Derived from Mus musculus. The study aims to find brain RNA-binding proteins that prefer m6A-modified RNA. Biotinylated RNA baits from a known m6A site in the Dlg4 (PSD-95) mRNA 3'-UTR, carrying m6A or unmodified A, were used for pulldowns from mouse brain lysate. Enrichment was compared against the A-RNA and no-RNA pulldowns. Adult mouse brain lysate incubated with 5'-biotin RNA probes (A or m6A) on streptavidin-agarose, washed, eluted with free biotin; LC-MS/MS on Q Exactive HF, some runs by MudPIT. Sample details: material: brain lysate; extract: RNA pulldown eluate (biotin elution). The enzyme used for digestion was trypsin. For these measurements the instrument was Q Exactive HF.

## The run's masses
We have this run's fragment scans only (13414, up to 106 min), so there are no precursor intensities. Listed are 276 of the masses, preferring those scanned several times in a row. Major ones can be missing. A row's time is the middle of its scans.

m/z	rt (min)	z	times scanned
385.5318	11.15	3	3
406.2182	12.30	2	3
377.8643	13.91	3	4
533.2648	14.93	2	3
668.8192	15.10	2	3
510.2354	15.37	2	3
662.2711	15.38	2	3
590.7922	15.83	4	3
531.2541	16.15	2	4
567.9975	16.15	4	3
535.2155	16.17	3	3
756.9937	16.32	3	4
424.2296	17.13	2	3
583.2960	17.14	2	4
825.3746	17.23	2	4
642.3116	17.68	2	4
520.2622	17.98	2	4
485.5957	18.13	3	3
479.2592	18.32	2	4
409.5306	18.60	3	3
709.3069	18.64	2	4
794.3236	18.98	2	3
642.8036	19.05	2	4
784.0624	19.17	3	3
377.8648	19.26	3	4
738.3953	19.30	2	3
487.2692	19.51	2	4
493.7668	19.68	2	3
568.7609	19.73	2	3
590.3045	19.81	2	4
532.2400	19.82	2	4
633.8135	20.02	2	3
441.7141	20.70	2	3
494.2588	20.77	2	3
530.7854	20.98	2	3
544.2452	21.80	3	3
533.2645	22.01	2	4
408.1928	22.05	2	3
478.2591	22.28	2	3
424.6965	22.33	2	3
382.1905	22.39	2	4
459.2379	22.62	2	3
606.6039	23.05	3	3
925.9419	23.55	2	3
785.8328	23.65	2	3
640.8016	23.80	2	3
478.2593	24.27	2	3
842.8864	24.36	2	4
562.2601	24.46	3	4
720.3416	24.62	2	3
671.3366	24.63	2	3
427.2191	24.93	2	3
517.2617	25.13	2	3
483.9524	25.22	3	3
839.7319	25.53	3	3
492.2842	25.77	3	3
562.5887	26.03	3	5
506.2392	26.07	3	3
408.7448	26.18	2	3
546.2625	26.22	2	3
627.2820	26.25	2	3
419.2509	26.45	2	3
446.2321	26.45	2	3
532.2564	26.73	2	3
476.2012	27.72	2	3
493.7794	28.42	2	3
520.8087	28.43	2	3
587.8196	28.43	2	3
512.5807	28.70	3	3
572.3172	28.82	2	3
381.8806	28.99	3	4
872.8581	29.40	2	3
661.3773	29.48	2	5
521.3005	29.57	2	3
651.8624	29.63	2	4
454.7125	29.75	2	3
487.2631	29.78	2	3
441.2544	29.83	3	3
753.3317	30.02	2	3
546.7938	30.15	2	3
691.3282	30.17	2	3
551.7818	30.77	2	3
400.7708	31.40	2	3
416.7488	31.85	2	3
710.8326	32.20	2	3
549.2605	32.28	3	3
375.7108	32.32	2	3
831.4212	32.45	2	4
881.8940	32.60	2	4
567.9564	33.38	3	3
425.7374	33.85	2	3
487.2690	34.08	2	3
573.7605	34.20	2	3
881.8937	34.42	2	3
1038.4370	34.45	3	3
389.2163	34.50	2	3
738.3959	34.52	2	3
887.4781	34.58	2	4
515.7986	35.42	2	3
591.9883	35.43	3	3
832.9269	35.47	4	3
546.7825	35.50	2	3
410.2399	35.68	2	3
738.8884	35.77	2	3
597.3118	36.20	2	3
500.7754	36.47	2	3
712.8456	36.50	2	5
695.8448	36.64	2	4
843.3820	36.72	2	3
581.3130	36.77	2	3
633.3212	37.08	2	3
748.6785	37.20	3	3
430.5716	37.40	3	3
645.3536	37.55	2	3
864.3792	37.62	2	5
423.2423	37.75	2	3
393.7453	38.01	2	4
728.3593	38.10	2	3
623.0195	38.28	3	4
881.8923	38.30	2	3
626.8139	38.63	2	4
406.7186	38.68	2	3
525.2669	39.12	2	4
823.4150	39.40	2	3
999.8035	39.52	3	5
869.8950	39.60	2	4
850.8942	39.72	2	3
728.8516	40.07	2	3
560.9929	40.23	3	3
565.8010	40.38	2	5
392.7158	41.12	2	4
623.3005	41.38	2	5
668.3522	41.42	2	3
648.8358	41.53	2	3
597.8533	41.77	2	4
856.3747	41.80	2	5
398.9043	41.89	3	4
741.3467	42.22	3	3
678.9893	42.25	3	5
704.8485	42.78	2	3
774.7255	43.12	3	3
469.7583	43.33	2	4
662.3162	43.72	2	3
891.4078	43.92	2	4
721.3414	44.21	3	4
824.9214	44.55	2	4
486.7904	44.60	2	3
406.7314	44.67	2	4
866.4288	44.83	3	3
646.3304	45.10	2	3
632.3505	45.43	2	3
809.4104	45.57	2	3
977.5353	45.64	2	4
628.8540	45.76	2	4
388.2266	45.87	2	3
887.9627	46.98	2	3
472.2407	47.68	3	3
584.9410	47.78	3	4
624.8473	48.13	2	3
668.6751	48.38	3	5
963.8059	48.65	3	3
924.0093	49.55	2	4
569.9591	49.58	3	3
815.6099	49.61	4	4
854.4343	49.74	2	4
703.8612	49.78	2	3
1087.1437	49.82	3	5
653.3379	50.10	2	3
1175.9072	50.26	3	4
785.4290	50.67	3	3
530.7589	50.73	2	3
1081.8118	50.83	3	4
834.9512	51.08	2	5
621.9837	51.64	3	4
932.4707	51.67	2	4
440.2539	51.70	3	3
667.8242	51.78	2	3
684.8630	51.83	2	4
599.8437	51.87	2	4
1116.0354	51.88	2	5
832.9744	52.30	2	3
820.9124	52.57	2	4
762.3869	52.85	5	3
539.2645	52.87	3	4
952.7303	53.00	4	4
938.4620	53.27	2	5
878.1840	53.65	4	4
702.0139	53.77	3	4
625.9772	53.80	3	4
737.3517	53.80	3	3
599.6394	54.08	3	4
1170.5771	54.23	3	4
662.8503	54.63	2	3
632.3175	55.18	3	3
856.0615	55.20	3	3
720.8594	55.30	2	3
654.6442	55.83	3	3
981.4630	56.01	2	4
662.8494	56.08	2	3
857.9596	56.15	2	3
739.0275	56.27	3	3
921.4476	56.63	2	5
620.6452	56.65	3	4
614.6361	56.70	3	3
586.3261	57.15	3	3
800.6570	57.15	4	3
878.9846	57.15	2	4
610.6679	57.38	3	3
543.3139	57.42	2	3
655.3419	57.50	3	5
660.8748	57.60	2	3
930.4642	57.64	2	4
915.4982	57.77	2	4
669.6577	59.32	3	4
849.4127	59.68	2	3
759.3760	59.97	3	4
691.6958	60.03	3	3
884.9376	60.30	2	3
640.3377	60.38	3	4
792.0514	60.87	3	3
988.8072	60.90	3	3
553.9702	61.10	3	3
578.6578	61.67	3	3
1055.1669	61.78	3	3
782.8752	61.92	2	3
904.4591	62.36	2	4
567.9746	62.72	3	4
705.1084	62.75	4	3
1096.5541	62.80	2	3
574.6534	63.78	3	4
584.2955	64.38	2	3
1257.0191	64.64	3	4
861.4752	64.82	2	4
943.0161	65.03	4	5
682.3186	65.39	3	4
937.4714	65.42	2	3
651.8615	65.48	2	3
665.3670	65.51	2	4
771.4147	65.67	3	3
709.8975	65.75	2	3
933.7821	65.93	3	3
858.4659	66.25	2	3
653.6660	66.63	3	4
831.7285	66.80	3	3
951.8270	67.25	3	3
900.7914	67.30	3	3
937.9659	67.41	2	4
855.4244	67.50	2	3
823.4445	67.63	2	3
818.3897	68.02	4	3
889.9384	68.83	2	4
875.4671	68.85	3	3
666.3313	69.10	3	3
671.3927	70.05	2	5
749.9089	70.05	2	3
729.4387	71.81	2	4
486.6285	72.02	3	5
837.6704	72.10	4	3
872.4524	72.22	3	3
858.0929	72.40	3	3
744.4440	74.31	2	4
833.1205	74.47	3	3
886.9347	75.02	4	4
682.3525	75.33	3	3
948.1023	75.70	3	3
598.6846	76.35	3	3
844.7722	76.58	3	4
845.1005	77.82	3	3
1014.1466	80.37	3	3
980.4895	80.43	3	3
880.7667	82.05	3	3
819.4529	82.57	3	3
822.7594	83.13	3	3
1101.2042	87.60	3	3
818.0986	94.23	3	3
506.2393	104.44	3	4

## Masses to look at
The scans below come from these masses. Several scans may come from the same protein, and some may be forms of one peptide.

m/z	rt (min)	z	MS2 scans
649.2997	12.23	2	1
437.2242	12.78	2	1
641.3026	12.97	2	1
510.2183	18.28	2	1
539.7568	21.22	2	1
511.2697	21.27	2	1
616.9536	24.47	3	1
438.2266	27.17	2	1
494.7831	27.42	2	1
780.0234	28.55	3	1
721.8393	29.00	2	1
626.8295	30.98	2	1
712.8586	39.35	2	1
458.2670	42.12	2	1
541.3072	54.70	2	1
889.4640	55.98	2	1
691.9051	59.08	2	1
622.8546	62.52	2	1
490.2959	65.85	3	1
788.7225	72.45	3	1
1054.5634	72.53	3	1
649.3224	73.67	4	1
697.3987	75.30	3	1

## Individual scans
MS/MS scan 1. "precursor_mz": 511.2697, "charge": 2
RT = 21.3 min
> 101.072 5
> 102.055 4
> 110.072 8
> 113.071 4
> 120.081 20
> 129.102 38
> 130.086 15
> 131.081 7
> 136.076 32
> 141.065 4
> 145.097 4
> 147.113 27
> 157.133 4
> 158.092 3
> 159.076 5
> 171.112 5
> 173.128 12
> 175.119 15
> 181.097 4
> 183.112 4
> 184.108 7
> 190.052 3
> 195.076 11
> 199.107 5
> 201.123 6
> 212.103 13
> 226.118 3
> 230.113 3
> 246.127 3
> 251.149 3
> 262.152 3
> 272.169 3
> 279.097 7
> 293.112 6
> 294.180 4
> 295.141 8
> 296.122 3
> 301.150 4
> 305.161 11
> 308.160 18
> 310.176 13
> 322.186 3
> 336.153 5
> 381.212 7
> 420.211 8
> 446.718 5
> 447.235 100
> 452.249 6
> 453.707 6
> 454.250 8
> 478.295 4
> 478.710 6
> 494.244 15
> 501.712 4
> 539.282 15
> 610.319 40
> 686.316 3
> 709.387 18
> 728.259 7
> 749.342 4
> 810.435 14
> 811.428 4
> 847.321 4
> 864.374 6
Ion assignments: y1 +K (147.113); y2 +Y (310.176); y3 +A (381.212); y4 +A (452.249); y5 +S (539.282); y6 +A (610.319); y7 +V (709.387); y8 +T (810.435); y9++ +P (454.250); b2 +NP (212.103); y1-H2O (129.102); y1-NH3 (130.086); b2-NH3 (195.076); b3-H2O (295.141); b3-NH3 (296.122); a2 (184.108); int ASA (230.113); int ASAA (301.150); imm. Y (136.076)
Potential peptides:
- NPTVASAAYK [99%]
Source protein: Focadhesin (Focad, A2AKG8)

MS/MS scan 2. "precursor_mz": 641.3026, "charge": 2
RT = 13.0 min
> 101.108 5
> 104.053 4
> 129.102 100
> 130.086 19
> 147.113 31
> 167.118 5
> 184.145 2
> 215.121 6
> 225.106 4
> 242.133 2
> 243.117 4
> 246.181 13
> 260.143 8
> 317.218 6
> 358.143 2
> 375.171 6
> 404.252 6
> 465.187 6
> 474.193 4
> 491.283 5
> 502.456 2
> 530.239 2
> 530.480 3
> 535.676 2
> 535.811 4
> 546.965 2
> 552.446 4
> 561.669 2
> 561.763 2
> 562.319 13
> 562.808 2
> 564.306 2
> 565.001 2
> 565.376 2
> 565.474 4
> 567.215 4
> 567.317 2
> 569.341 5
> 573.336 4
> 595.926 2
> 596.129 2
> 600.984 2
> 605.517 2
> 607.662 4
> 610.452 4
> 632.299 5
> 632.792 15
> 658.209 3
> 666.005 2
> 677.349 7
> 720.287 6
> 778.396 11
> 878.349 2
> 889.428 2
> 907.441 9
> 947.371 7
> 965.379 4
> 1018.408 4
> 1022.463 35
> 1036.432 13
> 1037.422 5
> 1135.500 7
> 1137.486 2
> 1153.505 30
Ion assignments: y1 +K (147.113); y2 +V (246.181); y3 +A (317.218); y4 +S (404.252); y5 +S (491.283); y6 +A (562.319); y7 +D (677.349); y8 +T (778.396); y9 +E (907.441); y10 +D (1022.463); y11 +M (1153.505); b2 +KM (260.143); b3 +D (375.171); b6 +ETD (720.287); b8 +AS (878.349); b9 +S (965.379); b10 +A (1036.432); b11 +V (1135.500); y1-H2O (129.102); y1-NH3 (130.086); y9-H2O (889.428); b2-H2O (242.133); b2-NH3 (243.117); b3-NH3 (358.143); b9-H2O (947.371); b9-H2O++ (474.193); b10-H2O (1018.408); a1 (101.108); p-H2O++ (632.299); p-NH3++ (632.792); imm. M (104.053)
Potential peptides:
- KMDETDASSAVK [99%]
Source protein: TAR DNA-binding protein 43 (Tardbp, Q921F2)

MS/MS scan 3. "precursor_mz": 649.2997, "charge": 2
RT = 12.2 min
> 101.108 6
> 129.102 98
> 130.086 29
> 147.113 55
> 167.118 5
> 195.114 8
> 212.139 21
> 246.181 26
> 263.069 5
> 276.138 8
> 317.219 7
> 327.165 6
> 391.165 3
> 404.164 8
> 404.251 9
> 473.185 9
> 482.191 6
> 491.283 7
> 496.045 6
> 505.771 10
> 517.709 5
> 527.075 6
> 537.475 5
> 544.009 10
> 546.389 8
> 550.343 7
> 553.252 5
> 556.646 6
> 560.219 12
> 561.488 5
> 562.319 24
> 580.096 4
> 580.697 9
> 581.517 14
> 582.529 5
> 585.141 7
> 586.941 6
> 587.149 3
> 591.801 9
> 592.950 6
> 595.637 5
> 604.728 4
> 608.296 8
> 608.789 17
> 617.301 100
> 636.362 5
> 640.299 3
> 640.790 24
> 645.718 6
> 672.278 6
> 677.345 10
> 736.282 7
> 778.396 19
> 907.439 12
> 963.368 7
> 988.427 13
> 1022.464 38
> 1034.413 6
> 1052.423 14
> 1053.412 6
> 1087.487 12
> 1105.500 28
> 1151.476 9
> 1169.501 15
Relative to scan 2, the neutral mass is about 15.99 Da heavier. Shared peaks include scan 2's y3, y4, y5, y6, y7, y8, y9 and y10. Shifted by that mass: scan 2's b2 to 276.138, b3 to 391.165, b6 to 736.282, b10 to 1052.423, y11 to 1169.501.
Ion assignments: y1 +K (147.113); y2 +V (246.181); y3 +A (317.219); y4 +S (404.251); y5 +S (491.283); y6 +A (562.319); y7 +D (677.345); y8 +T (778.396); y9 +E (907.439); y10 +D (1022.464); y11 +M(ox) (1169.501); b2 +KM(ox) (276.138); b3 +D (391.165); b6 +ETD (736.282); b7++ +A (404.164); b10 +SSA (1052.423); y1-H2O (129.102); y1-NH3 (130.086); y11-CH4SO (1105.500); b2-CH4SO (212.139); b3-CH4SO (327.165); b9-H2O (963.368); b9-H2O++ (482.191); b10-CH4SO (988.427); b10-H2O (1034.413); b10-H2O++ (517.709); b11-CH4SO (1087.487); a1 (101.108); p-CH4SO++ (617.301); p-H2O++ (640.299); p-NH3++ (640.790); int M(ox)D (263.069)
Potential peptides:
- KM(ox)DETDASSAVK [99%]
Source protein: TAR DNA-binding protein 43 (Tardbp, Q921F2)

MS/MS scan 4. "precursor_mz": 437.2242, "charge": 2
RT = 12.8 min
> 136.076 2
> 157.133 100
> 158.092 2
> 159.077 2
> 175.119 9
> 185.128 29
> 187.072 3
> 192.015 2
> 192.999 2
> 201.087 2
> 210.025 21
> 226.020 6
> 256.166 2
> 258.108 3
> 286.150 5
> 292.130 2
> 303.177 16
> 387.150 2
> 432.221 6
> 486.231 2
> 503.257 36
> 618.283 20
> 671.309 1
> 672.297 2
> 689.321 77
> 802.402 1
Ion assignments: y1 +R (175.119); y2 +Q (303.177); y3 +Q(deam) (432.221); y5 +EG (618.283); y6 +A (689.321); y7 +L (802.402); b2 +AL (185.128); b3 +A (256.166); y1-NH3 (158.092); y2-NH3 (286.150); y6-H2O (671.309); y6-NH3 (672.297); a2 (157.133); int EG-CO (159.077); int EG (187.072); int AE (201.087); int Q(deam)Q (258.108); int AEGQ(deam) (387.150)
Potential peptides:
- ALAEGQ(deam)QR [98%]
Source protein: Enhancer of mRNA-decapping protein 4 (Edc4, Q3UJB9)

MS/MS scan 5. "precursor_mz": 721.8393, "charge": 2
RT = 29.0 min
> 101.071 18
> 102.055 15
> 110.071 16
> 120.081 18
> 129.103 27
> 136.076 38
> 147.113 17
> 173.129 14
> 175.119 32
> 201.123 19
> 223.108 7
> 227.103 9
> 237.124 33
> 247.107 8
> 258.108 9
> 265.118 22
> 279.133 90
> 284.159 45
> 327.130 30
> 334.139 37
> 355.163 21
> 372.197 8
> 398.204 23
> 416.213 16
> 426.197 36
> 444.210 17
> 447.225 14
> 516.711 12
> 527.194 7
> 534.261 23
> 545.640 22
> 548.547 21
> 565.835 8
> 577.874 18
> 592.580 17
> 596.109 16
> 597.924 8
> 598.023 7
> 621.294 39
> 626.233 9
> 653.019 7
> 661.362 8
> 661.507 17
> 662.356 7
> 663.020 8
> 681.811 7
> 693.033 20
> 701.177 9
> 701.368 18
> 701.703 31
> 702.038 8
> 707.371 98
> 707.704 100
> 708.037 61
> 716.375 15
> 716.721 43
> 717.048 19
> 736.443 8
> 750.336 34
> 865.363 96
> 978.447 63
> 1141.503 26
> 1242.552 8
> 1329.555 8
Ion assignments: y1 +R (175.119); y5 (534.261); y6 +S (621.294); y7 +E (750.336); y8 +D (865.363); y9 +L (978.447); y10 +Y (1141.503); y11 +T (1242.552); b2 +LS (201.123); y3-H2O (372.197); b3-H2O (284.159); b4-H2O (447.225); a2 (173.129); imm. Q (101.071); imm. E (102.055); imm. Y (136.076)
Potential peptides:
- LSTYLDESGSQSR [99%]
Source protein: Focadhesin (Focad, A2AKG8)

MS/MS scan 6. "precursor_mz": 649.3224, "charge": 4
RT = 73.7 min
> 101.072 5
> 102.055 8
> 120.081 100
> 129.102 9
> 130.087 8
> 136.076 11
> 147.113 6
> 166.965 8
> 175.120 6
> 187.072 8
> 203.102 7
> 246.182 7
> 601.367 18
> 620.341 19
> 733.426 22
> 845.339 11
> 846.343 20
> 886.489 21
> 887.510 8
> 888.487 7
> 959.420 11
Ion assignments: y1 +K (147.113); y2 +V (246.182); y5 +M(ox)VQ (620.341); y6 +L (733.426); b2 +TT (203.102); y1-H2O (129.102); y1-NH3 (130.087); int GE (187.072); imm. Q (101.072); imm. E (102.055); imm. F (120.081); imm. Y (136.076)
Potential peptides:
- TTEQDLKDYFSTFGEVLM(ox)VQVK [60%]
Source protein: TAR DNA-binding protein 43 (Tardbp, Q921F2), if the peptide is right

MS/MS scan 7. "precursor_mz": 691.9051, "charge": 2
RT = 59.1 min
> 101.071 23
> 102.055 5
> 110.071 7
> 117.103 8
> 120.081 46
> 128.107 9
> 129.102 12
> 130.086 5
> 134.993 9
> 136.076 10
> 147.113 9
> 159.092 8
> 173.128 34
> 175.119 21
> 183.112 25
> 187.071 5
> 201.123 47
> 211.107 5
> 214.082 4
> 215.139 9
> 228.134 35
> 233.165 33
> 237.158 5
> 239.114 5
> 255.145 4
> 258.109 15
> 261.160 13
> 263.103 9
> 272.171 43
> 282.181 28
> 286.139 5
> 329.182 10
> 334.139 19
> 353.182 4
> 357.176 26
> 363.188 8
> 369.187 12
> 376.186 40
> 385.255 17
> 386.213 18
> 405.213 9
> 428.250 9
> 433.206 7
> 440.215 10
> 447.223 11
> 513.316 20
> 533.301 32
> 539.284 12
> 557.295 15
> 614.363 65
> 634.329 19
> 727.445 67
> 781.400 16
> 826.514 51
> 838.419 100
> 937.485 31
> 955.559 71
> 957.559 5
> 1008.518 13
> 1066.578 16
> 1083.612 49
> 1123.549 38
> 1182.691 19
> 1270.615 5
Ion assignments: y1 +R (175.119); y2 +P (272.171); y3 +L (385.255); y4 +Q (513.316); y5 +T (614.363); y6 +L (727.445); y7 +V (826.514); y8 +E (955.559); y9 +Q (1083.612); y10 +V (1182.691); b2 +VT (201.123); b4 +VQ (428.250); b5 +E (557.295); y2-NH3 (255.145); y9-NH3 (1066.578); y9-H2O++ (533.301); b2-H2O (183.112); b3-H2O (282.181); b5-H2O (539.284); a2 (173.128); int LT (215.139); int VQ (228.134); int QE (258.109); int TVQ (329.182); int VQE (357.176); imm. Q (101.071); imm. E (102.055)
Potential peptides:
- VTVQEVLTQLPR [99%]
Source protein: Focadhesin (Focad, A2AKG8)
Looks chimeric with: IFDAVGFTFPNR (2+, m/z 692.36): b2 (261.160); b3 (376.186); y3 (386.213); b4 (447.223); y5 (634.329); y6 (781.400); y7 (838.419); y8 (937.485); y10 (1123.549); y11 (1270.615)

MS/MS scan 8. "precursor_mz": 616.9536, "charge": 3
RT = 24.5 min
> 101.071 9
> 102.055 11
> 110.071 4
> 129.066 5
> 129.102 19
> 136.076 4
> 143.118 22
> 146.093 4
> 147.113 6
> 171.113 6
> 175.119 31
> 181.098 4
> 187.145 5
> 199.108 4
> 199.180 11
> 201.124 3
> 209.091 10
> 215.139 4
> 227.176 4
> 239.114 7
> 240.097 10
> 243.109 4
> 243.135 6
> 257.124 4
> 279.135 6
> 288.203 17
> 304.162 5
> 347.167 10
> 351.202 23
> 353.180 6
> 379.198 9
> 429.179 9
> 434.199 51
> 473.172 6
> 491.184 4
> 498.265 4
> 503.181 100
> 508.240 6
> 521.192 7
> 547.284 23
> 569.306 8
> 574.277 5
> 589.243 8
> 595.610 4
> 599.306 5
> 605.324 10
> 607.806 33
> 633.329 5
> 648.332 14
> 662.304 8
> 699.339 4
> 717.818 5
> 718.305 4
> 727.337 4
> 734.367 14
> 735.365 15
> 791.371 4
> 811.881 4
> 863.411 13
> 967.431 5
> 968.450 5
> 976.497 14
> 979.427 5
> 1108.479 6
Ion assignments: y1 +R (175.119); y3 +GD (347.167); y4 +S (434.199); y5 +I (547.284); y6 +T (648.332); y7 +S (735.365); y9 +DE (979.427); y10 +E (1108.479); y12++ +SK (662.304); y15++ +GLE (811.881); y13-H2O++ (717.818); b2-H2O (209.091); b4-H2O (379.198); b5-H2O (508.240); b9-H2O (967.431); a1 (102.055); a2 (199.108)
Potential peptides:
- EPGLESKEDESTISGDR [99%]
Source protein: Myosin phosphatase Rho-interacting protein (Mprip, P97434)

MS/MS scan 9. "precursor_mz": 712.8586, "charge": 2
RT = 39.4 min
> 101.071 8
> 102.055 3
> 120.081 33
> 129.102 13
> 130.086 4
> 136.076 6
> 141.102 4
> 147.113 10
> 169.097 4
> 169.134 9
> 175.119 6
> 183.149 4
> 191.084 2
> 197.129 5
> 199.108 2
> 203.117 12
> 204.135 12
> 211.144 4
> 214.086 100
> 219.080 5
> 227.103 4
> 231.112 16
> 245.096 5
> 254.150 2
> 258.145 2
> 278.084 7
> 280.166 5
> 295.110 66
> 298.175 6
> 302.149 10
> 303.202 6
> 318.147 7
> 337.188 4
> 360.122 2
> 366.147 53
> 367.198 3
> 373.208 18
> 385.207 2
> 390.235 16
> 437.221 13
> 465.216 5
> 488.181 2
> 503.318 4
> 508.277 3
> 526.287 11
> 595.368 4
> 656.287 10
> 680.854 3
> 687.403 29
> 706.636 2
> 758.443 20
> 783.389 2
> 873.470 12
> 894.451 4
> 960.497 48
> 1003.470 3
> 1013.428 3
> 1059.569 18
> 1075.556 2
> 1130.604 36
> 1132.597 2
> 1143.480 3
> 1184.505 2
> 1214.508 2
Ion assignments: y1 +K (147.113); y2 +G (204.135); y3 +V (303.202); y4 +S (390.235); y5 +L (503.318); y7 +PS (687.403); y8 +A (758.443); y9 +D (873.470); y10 +S (960.497); y11 +V (1059.569); y12 +A (1130.604); b2 +FM(ox) (295.110); b3 +A (366.147); b4 +V (465.216); y1-H2O (129.102); y1-NH3 (130.086); y4-NH3 (373.208); b2-CH4SO (231.112); b3-CH4SO (302.149); a4 (437.221); p-CH4SO++ (680.854); int AP-CO (141.102); int AP (169.097); int M(ox)A-CO (191.084); int M(ox)A (219.080); int AVS (258.145); int PSL-H2O (280.166); int PSL (298.175); int M(ox)AV (318.147); int PSLS (385.207); imm. F (120.081)
Potential peptides:
- FM(ox)AVSDAPSLSVGK [99%]
Source protein: Focadhesin (Focad, A2AKG8)

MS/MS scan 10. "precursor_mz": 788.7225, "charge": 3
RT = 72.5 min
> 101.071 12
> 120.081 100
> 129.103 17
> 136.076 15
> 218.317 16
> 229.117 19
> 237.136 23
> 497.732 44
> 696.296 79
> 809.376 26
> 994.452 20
Ion assignments: b2 +HV (237.136); b6 (696.296); b7 +I (809.376); b9 +QG (994.452); b9++ (497.732); y1-H2O (129.103); int VE (229.117); imm. Q (101.071); imm. F (120.081)
Potential peptides:
- HVSDEQIQGFVENLM(ox)VEVFK [60%]
Source protein: Focadhesin (Focad, A2AKG8), if the peptide is right

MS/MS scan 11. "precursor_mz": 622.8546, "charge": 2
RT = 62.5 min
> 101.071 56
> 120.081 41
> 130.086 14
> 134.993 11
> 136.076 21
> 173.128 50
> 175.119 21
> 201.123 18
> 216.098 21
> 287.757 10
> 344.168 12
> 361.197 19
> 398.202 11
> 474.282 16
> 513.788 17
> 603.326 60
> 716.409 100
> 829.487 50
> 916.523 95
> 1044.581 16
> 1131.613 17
Ion assignments: y1 +R (175.119); y2 +W (361.197); y3 +L (474.282); y4 +E (603.326); y5 +L (716.409); y6 +L (829.487); y7 +S (916.523); y8 +Q (1044.581); y9 +S (1131.613); b2 +LS (201.123); y2-NH3 (344.168); y8-H2O++ (513.788); b4-H2O (398.202); a2 (173.128); int SQ (216.098); imm. Q (101.071)
Potential peptides:
- LSQSLLELWR [99%]
Source protein: ATP-dependent RNA helicase DHX30 (Dhx30, Q99PU8)

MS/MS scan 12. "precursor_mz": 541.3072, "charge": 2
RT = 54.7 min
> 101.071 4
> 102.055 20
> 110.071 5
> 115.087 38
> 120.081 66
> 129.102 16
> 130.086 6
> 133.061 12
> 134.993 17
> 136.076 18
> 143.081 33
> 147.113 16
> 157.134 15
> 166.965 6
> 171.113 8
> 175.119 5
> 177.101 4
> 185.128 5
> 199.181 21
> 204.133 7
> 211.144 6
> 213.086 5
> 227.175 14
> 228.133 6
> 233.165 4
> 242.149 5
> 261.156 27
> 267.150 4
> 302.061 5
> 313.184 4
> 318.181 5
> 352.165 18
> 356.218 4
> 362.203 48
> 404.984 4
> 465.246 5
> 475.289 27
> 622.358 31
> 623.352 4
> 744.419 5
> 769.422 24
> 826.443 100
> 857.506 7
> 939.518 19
Ion assignments: y1 +K (147.113); y2 +G (204.133); y3 +G (261.156); y4 +T (362.203); y5 +I (475.289); y6 +F (622.358); y7 +F (769.422); y8 +G (826.443); y9 +I (939.518); b2 +AA (143.081); b4 +IG (313.184); y1-H2O (129.102); y1-NH3 (130.086); a2 (115.087); int AI-CO (157.134); int IG (171.113); int AI (185.128); int AIG (242.149); int IGF (318.181); int GFF (352.165); int IGFF (465.246); imm. F (120.081)
Potential peptides:
- AAIGFFITGGK [99%]
Source protein: Focadhesin (Focad, A2AKG8)

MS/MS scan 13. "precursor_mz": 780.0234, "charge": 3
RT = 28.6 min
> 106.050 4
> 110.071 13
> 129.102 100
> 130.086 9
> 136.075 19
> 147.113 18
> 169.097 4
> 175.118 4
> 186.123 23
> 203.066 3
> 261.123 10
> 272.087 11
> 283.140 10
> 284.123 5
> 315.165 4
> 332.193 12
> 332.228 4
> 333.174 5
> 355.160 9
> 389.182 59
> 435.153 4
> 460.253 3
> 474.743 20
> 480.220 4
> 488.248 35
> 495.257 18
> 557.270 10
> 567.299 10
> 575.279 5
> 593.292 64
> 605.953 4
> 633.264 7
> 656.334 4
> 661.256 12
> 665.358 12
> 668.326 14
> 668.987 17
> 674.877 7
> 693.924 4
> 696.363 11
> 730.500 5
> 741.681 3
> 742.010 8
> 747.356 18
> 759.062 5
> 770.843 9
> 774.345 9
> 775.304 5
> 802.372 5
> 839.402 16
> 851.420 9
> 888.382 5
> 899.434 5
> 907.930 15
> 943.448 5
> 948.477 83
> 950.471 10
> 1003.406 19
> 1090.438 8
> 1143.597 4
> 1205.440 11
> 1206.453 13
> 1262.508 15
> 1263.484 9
Ion assignments: -
Potential peptides: not identified

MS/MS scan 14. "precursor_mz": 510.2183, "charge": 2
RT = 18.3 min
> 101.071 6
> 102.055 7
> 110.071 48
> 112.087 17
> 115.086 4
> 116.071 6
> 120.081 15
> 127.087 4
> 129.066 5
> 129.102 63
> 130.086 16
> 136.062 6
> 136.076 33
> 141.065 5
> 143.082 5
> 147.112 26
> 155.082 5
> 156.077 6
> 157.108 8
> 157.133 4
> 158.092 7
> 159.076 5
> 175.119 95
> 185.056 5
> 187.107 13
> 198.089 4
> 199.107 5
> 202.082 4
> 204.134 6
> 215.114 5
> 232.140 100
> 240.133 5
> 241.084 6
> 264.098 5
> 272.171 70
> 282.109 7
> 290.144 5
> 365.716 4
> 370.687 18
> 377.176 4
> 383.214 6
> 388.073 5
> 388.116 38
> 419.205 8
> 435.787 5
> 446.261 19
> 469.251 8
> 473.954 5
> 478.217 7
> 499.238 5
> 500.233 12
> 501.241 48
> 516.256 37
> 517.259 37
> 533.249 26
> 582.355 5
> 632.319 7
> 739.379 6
Ion assignments: y1 +R (175.119); y2 +P (272.171); y3 +M(ox) (419.205); y4 +N (533.249); y5 +V (632.319); b2 +(pyro)-QE (241.084); b3 +M(ox) (388.116); y1-H2O (157.108); y1-NH3 (158.092); y4-CH4SO (469.251); p-CH4SO++ (478.217); imm. Q (101.071); imm. E (102.055); imm. R-NH3 (112.087)
Potential peptides:
- (pyro)-QEM(ox)VNM(ox)PR [99%]
Source protein: Focadhesin (Focad, A2AKG8)

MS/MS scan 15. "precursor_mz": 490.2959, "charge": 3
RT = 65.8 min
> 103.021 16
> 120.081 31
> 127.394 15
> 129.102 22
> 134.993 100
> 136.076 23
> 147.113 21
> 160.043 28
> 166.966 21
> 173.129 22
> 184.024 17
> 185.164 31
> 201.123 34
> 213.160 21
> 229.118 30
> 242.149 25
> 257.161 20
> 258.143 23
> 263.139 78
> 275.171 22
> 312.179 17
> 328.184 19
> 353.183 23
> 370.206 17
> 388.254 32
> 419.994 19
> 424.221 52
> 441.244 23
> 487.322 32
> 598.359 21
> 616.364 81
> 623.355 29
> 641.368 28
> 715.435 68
Ion assignments: y1 +K (147.113); y2 +Q (275.171); y3 +L (388.254); y4 +V (487.322); y5 +E (616.364); y6 +V (715.435); b3 +QQL (370.206); b4 +A (441.244); b6 +LS (641.368); y1-H2O (129.102); y2-H2O (257.161); y2-NH3 (258.143); y5-H2O (598.359); b3-NH3 (353.183); b4-NH3 (424.221); b6-H2O (623.355); int LS-CO (173.129); int LV-CO (185.164); int LS (201.123); int LV (213.160); int VE (229.118); int QL (242.149); int VEV (328.184)
Potential peptides:
- QQLALSLVEVLQK [99%]
Source protein: Focadhesin (Focad, A2AKG8)

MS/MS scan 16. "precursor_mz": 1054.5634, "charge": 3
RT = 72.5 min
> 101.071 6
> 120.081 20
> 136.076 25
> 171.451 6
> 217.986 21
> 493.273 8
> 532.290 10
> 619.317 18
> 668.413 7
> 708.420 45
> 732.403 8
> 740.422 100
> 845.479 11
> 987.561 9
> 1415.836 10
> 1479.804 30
Ion assignments: y4 (532.290); y5 +S (619.317); y6 +L (732.403); y7 +L (845.479); y9 +AA (987.561); y14 (1479.804); y14++ (740.422); y14-CH4SO (1415.836); y14-CH4SO++ (708.420); int PPANL (493.273); imm. Q (101.071); imm. Y (136.076)
Potential peptides:
- VVM(ox)KPIATVGESYQYPPANLAALLSPLM(ox)R [60%]
Source protein: Focadhesin (Focad, A2AKG8), if the peptide is right

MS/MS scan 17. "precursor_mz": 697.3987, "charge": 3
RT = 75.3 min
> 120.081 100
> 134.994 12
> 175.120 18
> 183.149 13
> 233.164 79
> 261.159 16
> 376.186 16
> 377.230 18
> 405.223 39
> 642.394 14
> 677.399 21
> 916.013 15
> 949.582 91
Ion assignments: y1 +R (175.120); y6 (642.394); y9 +PPL (949.582); y13++ (677.399); b2 +FL (261.159); b3 +D (376.186); a2 (233.164); int PLGH (405.223); imm. F (120.081)
Potential peptides:
- FLDTFLPLGHPPLPGSLLR [90%]
Source protein: Glutathione hydrolase 7 (Ggt7, Q99JP7)

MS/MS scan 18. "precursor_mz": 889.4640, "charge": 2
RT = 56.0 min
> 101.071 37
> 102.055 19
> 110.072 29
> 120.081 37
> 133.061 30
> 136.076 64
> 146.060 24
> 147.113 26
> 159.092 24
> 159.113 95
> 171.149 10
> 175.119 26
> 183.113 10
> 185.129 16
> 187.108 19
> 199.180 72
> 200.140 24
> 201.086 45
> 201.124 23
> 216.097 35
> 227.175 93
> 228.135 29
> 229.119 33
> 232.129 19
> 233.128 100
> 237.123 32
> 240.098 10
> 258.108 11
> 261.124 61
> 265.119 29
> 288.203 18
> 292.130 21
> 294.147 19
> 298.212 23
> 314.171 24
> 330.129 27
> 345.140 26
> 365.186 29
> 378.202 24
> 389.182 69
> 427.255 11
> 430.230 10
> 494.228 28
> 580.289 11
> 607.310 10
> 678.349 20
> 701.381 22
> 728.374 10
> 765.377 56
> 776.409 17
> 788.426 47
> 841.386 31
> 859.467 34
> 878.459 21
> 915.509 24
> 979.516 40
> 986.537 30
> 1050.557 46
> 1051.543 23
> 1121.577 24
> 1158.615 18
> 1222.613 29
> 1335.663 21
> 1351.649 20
Ion assignments: y1 +K (147.113); y2 +M(ox) (294.147); y3 +A (365.186); y4 +E (494.228); y5 +I (607.310); y6 +A (678.349); y7 +S (765.377); y8 +I (878.459); y9 +T (979.516); y10 +A (1050.557); y11 +A (1121.577); b2 +LL (227.175); b3 +A (298.212); b4 +E (427.255); b7 +ETA (728.374); y4-CH4SO (430.230); y7-CH4SO (701.381); y9-CH4SO (915.509); a2 (199.180); int LAE (314.171); int AEE (330.129); imm. E (102.055)
Potential peptides:
- LLAEETAATISAIEAM(ox)K [99%]
Source protein: Myosin phosphatase Rho-interacting protein (Mprip, P97434)

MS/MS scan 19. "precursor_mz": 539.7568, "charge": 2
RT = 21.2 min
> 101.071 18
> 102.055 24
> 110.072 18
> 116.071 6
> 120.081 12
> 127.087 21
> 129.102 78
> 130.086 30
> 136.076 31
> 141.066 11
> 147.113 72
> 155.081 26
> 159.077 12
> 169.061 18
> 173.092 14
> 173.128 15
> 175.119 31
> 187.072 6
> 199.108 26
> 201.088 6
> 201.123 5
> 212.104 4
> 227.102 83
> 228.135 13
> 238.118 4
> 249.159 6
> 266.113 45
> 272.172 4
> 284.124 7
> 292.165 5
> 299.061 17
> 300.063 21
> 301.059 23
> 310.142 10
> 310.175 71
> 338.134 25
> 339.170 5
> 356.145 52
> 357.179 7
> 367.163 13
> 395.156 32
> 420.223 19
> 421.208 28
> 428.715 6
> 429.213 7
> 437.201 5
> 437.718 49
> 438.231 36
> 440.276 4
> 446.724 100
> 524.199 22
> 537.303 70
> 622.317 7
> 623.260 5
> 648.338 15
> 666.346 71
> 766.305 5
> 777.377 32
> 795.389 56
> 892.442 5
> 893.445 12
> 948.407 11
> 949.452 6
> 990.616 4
Ion assignments: y1 +K (147.113); y2 +Y (310.175); y3 +Q (438.231); y4 +V (537.303); y5 +E (666.346); y6 +E (795.389); y7 +P (892.442); y7++ (446.724); b2 +EG (187.072); b3 +P (284.124); y1-H2O (129.102); y1-NH3 (130.086); y2-H2O (292.165); y3-H2O (420.223); y3-NH3 (421.208); y5-H2O (648.338); y6-H2O (777.377); y7-H2O++ (437.718); b2-H2O (169.061); b3-H2O (266.113); b4-H2O (395.156); b5-H2O (524.199); b6-H2O (623.260); a1 (102.055); a2 (159.077); int GP-CO (127.087); int GP (155.081); int PE-CO (199.108); int PE (227.102); int VQ (228.135); int PEE-H2O (338.134); int PEE (356.145); int EVQ (357.179); imm. Q (101.071); imm. Y (136.076)
Potential peptides:
- EGPEEVQYK [99%]
Source protein: Focadhesin (Focad, A2AKG8)

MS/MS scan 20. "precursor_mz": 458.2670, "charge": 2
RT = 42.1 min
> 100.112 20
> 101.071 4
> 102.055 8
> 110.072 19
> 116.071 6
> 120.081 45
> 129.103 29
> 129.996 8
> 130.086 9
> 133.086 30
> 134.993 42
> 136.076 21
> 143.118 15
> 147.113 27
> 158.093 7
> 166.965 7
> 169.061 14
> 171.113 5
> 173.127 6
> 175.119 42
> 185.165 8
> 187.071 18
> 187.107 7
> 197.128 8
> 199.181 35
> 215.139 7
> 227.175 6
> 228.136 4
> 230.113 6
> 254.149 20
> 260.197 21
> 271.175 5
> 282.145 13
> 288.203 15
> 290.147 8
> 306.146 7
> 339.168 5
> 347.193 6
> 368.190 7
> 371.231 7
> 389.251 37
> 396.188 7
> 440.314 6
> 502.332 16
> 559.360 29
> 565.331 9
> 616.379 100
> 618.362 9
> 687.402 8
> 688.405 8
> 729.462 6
Ion assignments: y1 +R (175.119); y2 +L (288.203); y3 +T (389.251); y4 +L (502.332); y5 +G (559.360); y6 +G (616.379); y7 +L (729.462); b2 +EG (187.071); y1-NH3 (158.093); y2-NH3 (271.175); b2-H2O (169.061); b3-H2O (282.145); b4-H2O (339.168); b5-H2O (396.188); a1 (102.055); int GLG (228.136)
Potential peptides:
- EGLGGLTLR [99%]
Source protein: Microtubule-associated serine/threonine-protein kinase 1 (Mast1, Q9R1L5)

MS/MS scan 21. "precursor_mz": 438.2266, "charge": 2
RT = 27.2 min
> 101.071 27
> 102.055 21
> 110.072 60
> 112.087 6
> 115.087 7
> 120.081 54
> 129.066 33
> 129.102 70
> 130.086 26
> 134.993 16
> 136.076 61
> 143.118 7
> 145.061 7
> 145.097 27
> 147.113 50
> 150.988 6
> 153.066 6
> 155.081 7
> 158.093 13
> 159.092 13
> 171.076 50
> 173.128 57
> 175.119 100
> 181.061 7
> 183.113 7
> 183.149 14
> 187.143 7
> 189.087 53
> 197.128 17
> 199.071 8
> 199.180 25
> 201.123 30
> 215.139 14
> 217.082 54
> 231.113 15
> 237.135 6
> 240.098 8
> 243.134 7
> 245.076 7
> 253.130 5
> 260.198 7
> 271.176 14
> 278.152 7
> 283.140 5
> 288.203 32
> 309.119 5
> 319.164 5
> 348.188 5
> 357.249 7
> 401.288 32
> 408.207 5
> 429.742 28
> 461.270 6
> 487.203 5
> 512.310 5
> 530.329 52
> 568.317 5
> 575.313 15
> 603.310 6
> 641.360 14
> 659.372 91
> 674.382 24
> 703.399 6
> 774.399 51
Ion assignments: y1 +R (175.119); y2 +L (288.203); y3 +L (401.288); y4 +E (530.329); y5 +E (659.372); y6 +D (774.399); b2 +TD (217.082); y1-NH3 (158.093); y2-NH3 (271.176); y5-H2O (641.360); b2-H2O (199.071); a2 (189.087); int DEEL (487.203); imm. E (102.055); imm. R-NH3 (112.087)
Potential peptides:
- TDEELLR [99%]
Source protein: Pseudouridylate synthase RPUSD2 (Rpusd2, Q149F1)

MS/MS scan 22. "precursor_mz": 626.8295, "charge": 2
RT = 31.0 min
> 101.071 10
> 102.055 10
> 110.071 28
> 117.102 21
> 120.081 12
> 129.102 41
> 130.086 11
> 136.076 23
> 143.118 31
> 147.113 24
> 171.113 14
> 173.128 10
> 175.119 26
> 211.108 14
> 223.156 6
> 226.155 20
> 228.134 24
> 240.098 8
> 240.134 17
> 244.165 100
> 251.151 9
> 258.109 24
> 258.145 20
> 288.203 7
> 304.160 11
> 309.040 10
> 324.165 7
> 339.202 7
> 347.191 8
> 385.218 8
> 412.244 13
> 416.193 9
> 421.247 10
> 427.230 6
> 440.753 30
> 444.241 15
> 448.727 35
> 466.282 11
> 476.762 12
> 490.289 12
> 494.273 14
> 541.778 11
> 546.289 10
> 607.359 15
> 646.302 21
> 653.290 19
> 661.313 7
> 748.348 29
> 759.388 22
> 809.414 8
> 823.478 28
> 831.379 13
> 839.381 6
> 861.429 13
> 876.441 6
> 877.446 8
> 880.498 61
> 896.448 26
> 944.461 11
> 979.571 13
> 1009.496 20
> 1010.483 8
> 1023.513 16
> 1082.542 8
Ion assignments: y1 +K (147.113); y2 +P (244.165); y4 +AE (444.241); y6 +SN(deam) (646.302); y7 +I (759.388); y8 +H (896.448); y8++ (448.727); y10 +SV (1082.542); y10++ (541.778); b2 +GI (171.113); b3 +S (258.145); b5 +VH (494.273); b6 +I (607.359); b8 +SN(deam) (809.414); b10 +AE (1009.496); y1-H2O (129.102); y1-NH3 (130.086); y2-H2O (226.155); b3-H2O (240.134); b4-H2O (339.202); a2 (143.118); int HI-CO (223.156); int HI (251.151); int SVH (324.165); imm. E (102.055); imm. H (110.071)
Potential peptides:
- GISVHISN(deam)AEPK [98%]
Source protein: TAR DNA-binding protein 43 (Tardbp, Q921F2)

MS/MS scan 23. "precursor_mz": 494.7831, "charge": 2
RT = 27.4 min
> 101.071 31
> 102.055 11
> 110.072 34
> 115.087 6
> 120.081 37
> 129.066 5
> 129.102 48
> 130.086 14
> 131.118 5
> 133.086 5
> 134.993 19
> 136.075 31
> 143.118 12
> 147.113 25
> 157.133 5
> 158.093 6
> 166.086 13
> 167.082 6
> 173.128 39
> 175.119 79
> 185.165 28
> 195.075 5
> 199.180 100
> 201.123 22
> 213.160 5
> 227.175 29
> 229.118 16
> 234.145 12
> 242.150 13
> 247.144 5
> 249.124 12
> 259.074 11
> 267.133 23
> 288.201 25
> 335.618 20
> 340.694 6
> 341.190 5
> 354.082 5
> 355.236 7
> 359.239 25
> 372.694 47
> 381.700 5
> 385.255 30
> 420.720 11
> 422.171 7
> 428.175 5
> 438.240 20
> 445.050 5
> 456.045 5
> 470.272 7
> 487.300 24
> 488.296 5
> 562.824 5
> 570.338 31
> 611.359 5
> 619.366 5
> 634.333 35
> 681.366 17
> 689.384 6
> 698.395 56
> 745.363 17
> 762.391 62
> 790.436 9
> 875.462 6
Ion assignments: y1 +R (175.119); y2 +L (288.201); y3 +A (359.239); y4 +Q (487.300); y5 +M(ox) (634.333); y6 +Q (762.391); y6++ (381.700); y7++ +L (438.240); b2 +LL (227.175); b3 +Q (355.236); y1-NH3 (158.093); y4-NH3 (470.272); y5-CH4SO (570.338); y6-CH4SO (698.395); y6-NH3 (745.363); a2 (199.180); imm. Q (101.071)
Potential peptides:
- LLQM(ox)QALR [99%]
Source protein: Focadhesin (Focad, A2AKG8)

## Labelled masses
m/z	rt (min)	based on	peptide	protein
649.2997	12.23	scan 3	KM(ox)DETDASSAVK	Tardbp
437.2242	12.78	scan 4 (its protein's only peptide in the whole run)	ALAEGQ(deam)QR	Edc4 (rests on one peptide)
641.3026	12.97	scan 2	KMDETDASSAVK	Tardbp
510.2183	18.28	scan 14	(pyro)-QEM(ox)VNM(ox)PR	Focad
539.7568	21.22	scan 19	EGPEEVQYK	Focad
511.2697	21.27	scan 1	NPTVASAAYK	Focad
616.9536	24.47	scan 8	EPGLESKEDESTISGDR	Mprip
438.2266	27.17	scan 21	TDEELLR	Rpusd2
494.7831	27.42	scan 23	LLQM(ox)QALR	Focad
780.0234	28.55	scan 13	unknown	-
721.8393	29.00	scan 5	LSTYLDESGSQSR	Focad
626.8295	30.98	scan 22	GISVHISN(deam)AEPK	Tardbp
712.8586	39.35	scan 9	FM(ox)AVSDAPSLSVGK	Focad
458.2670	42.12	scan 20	EGLGGLTLR	Mast1
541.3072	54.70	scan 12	AAIGFFITGGK	Focad
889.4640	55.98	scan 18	LLAEETAATISAIEAM(ox)K	Mprip
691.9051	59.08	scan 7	VTVQEVLTQLPR	Focad
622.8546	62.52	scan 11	LSQSLLELWR	Dhx30
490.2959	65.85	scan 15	QQLALSLVEVLQK	Focad
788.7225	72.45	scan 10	HVSDEQIQGFVENLM(ox)VEVFK (uncertain)	Focad, if the peptide is right
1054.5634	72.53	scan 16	VVM(ox)KPIATVGESYQYPPANLAALLSPLM(ox)R (uncertain)	Focad, if the peptide is right
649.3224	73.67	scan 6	TTEQDLKDYFSTFGEVLM(ox)VQVK (uncertain)	Tardbp, if the peptide is right
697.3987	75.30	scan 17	FLDTFLPLGHPPLPGSLLR	Ggt7

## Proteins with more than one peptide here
- Scans 1, 5, 7, 9, 12, 14, 15, 19 and 23: 9 peptides of Focadhesin (Focad, A2AKG8). These scans cover residues 108-115, 378-390, 564-577, 703-712, 781-788, 918-926, 1166-1178, 1363-1373 and 1721-1732 of its 1798 residues. Scans 10 and 16 may belong here too.
- Scans 2, 3 and 22: 2 peptides of TAR DNA-binding protein 43 (Tardbp, Q921F2). These scans cover residues 84-95 and 252-263 of its 414 residues. Scan 6 may belong here too.
- Scans 8 and 18: 2 peptides of Myosin phosphatase Rho-interacting protein (Mprip, P97434). These scans cover residues 239-255 and 759-775 of its 1024 residues.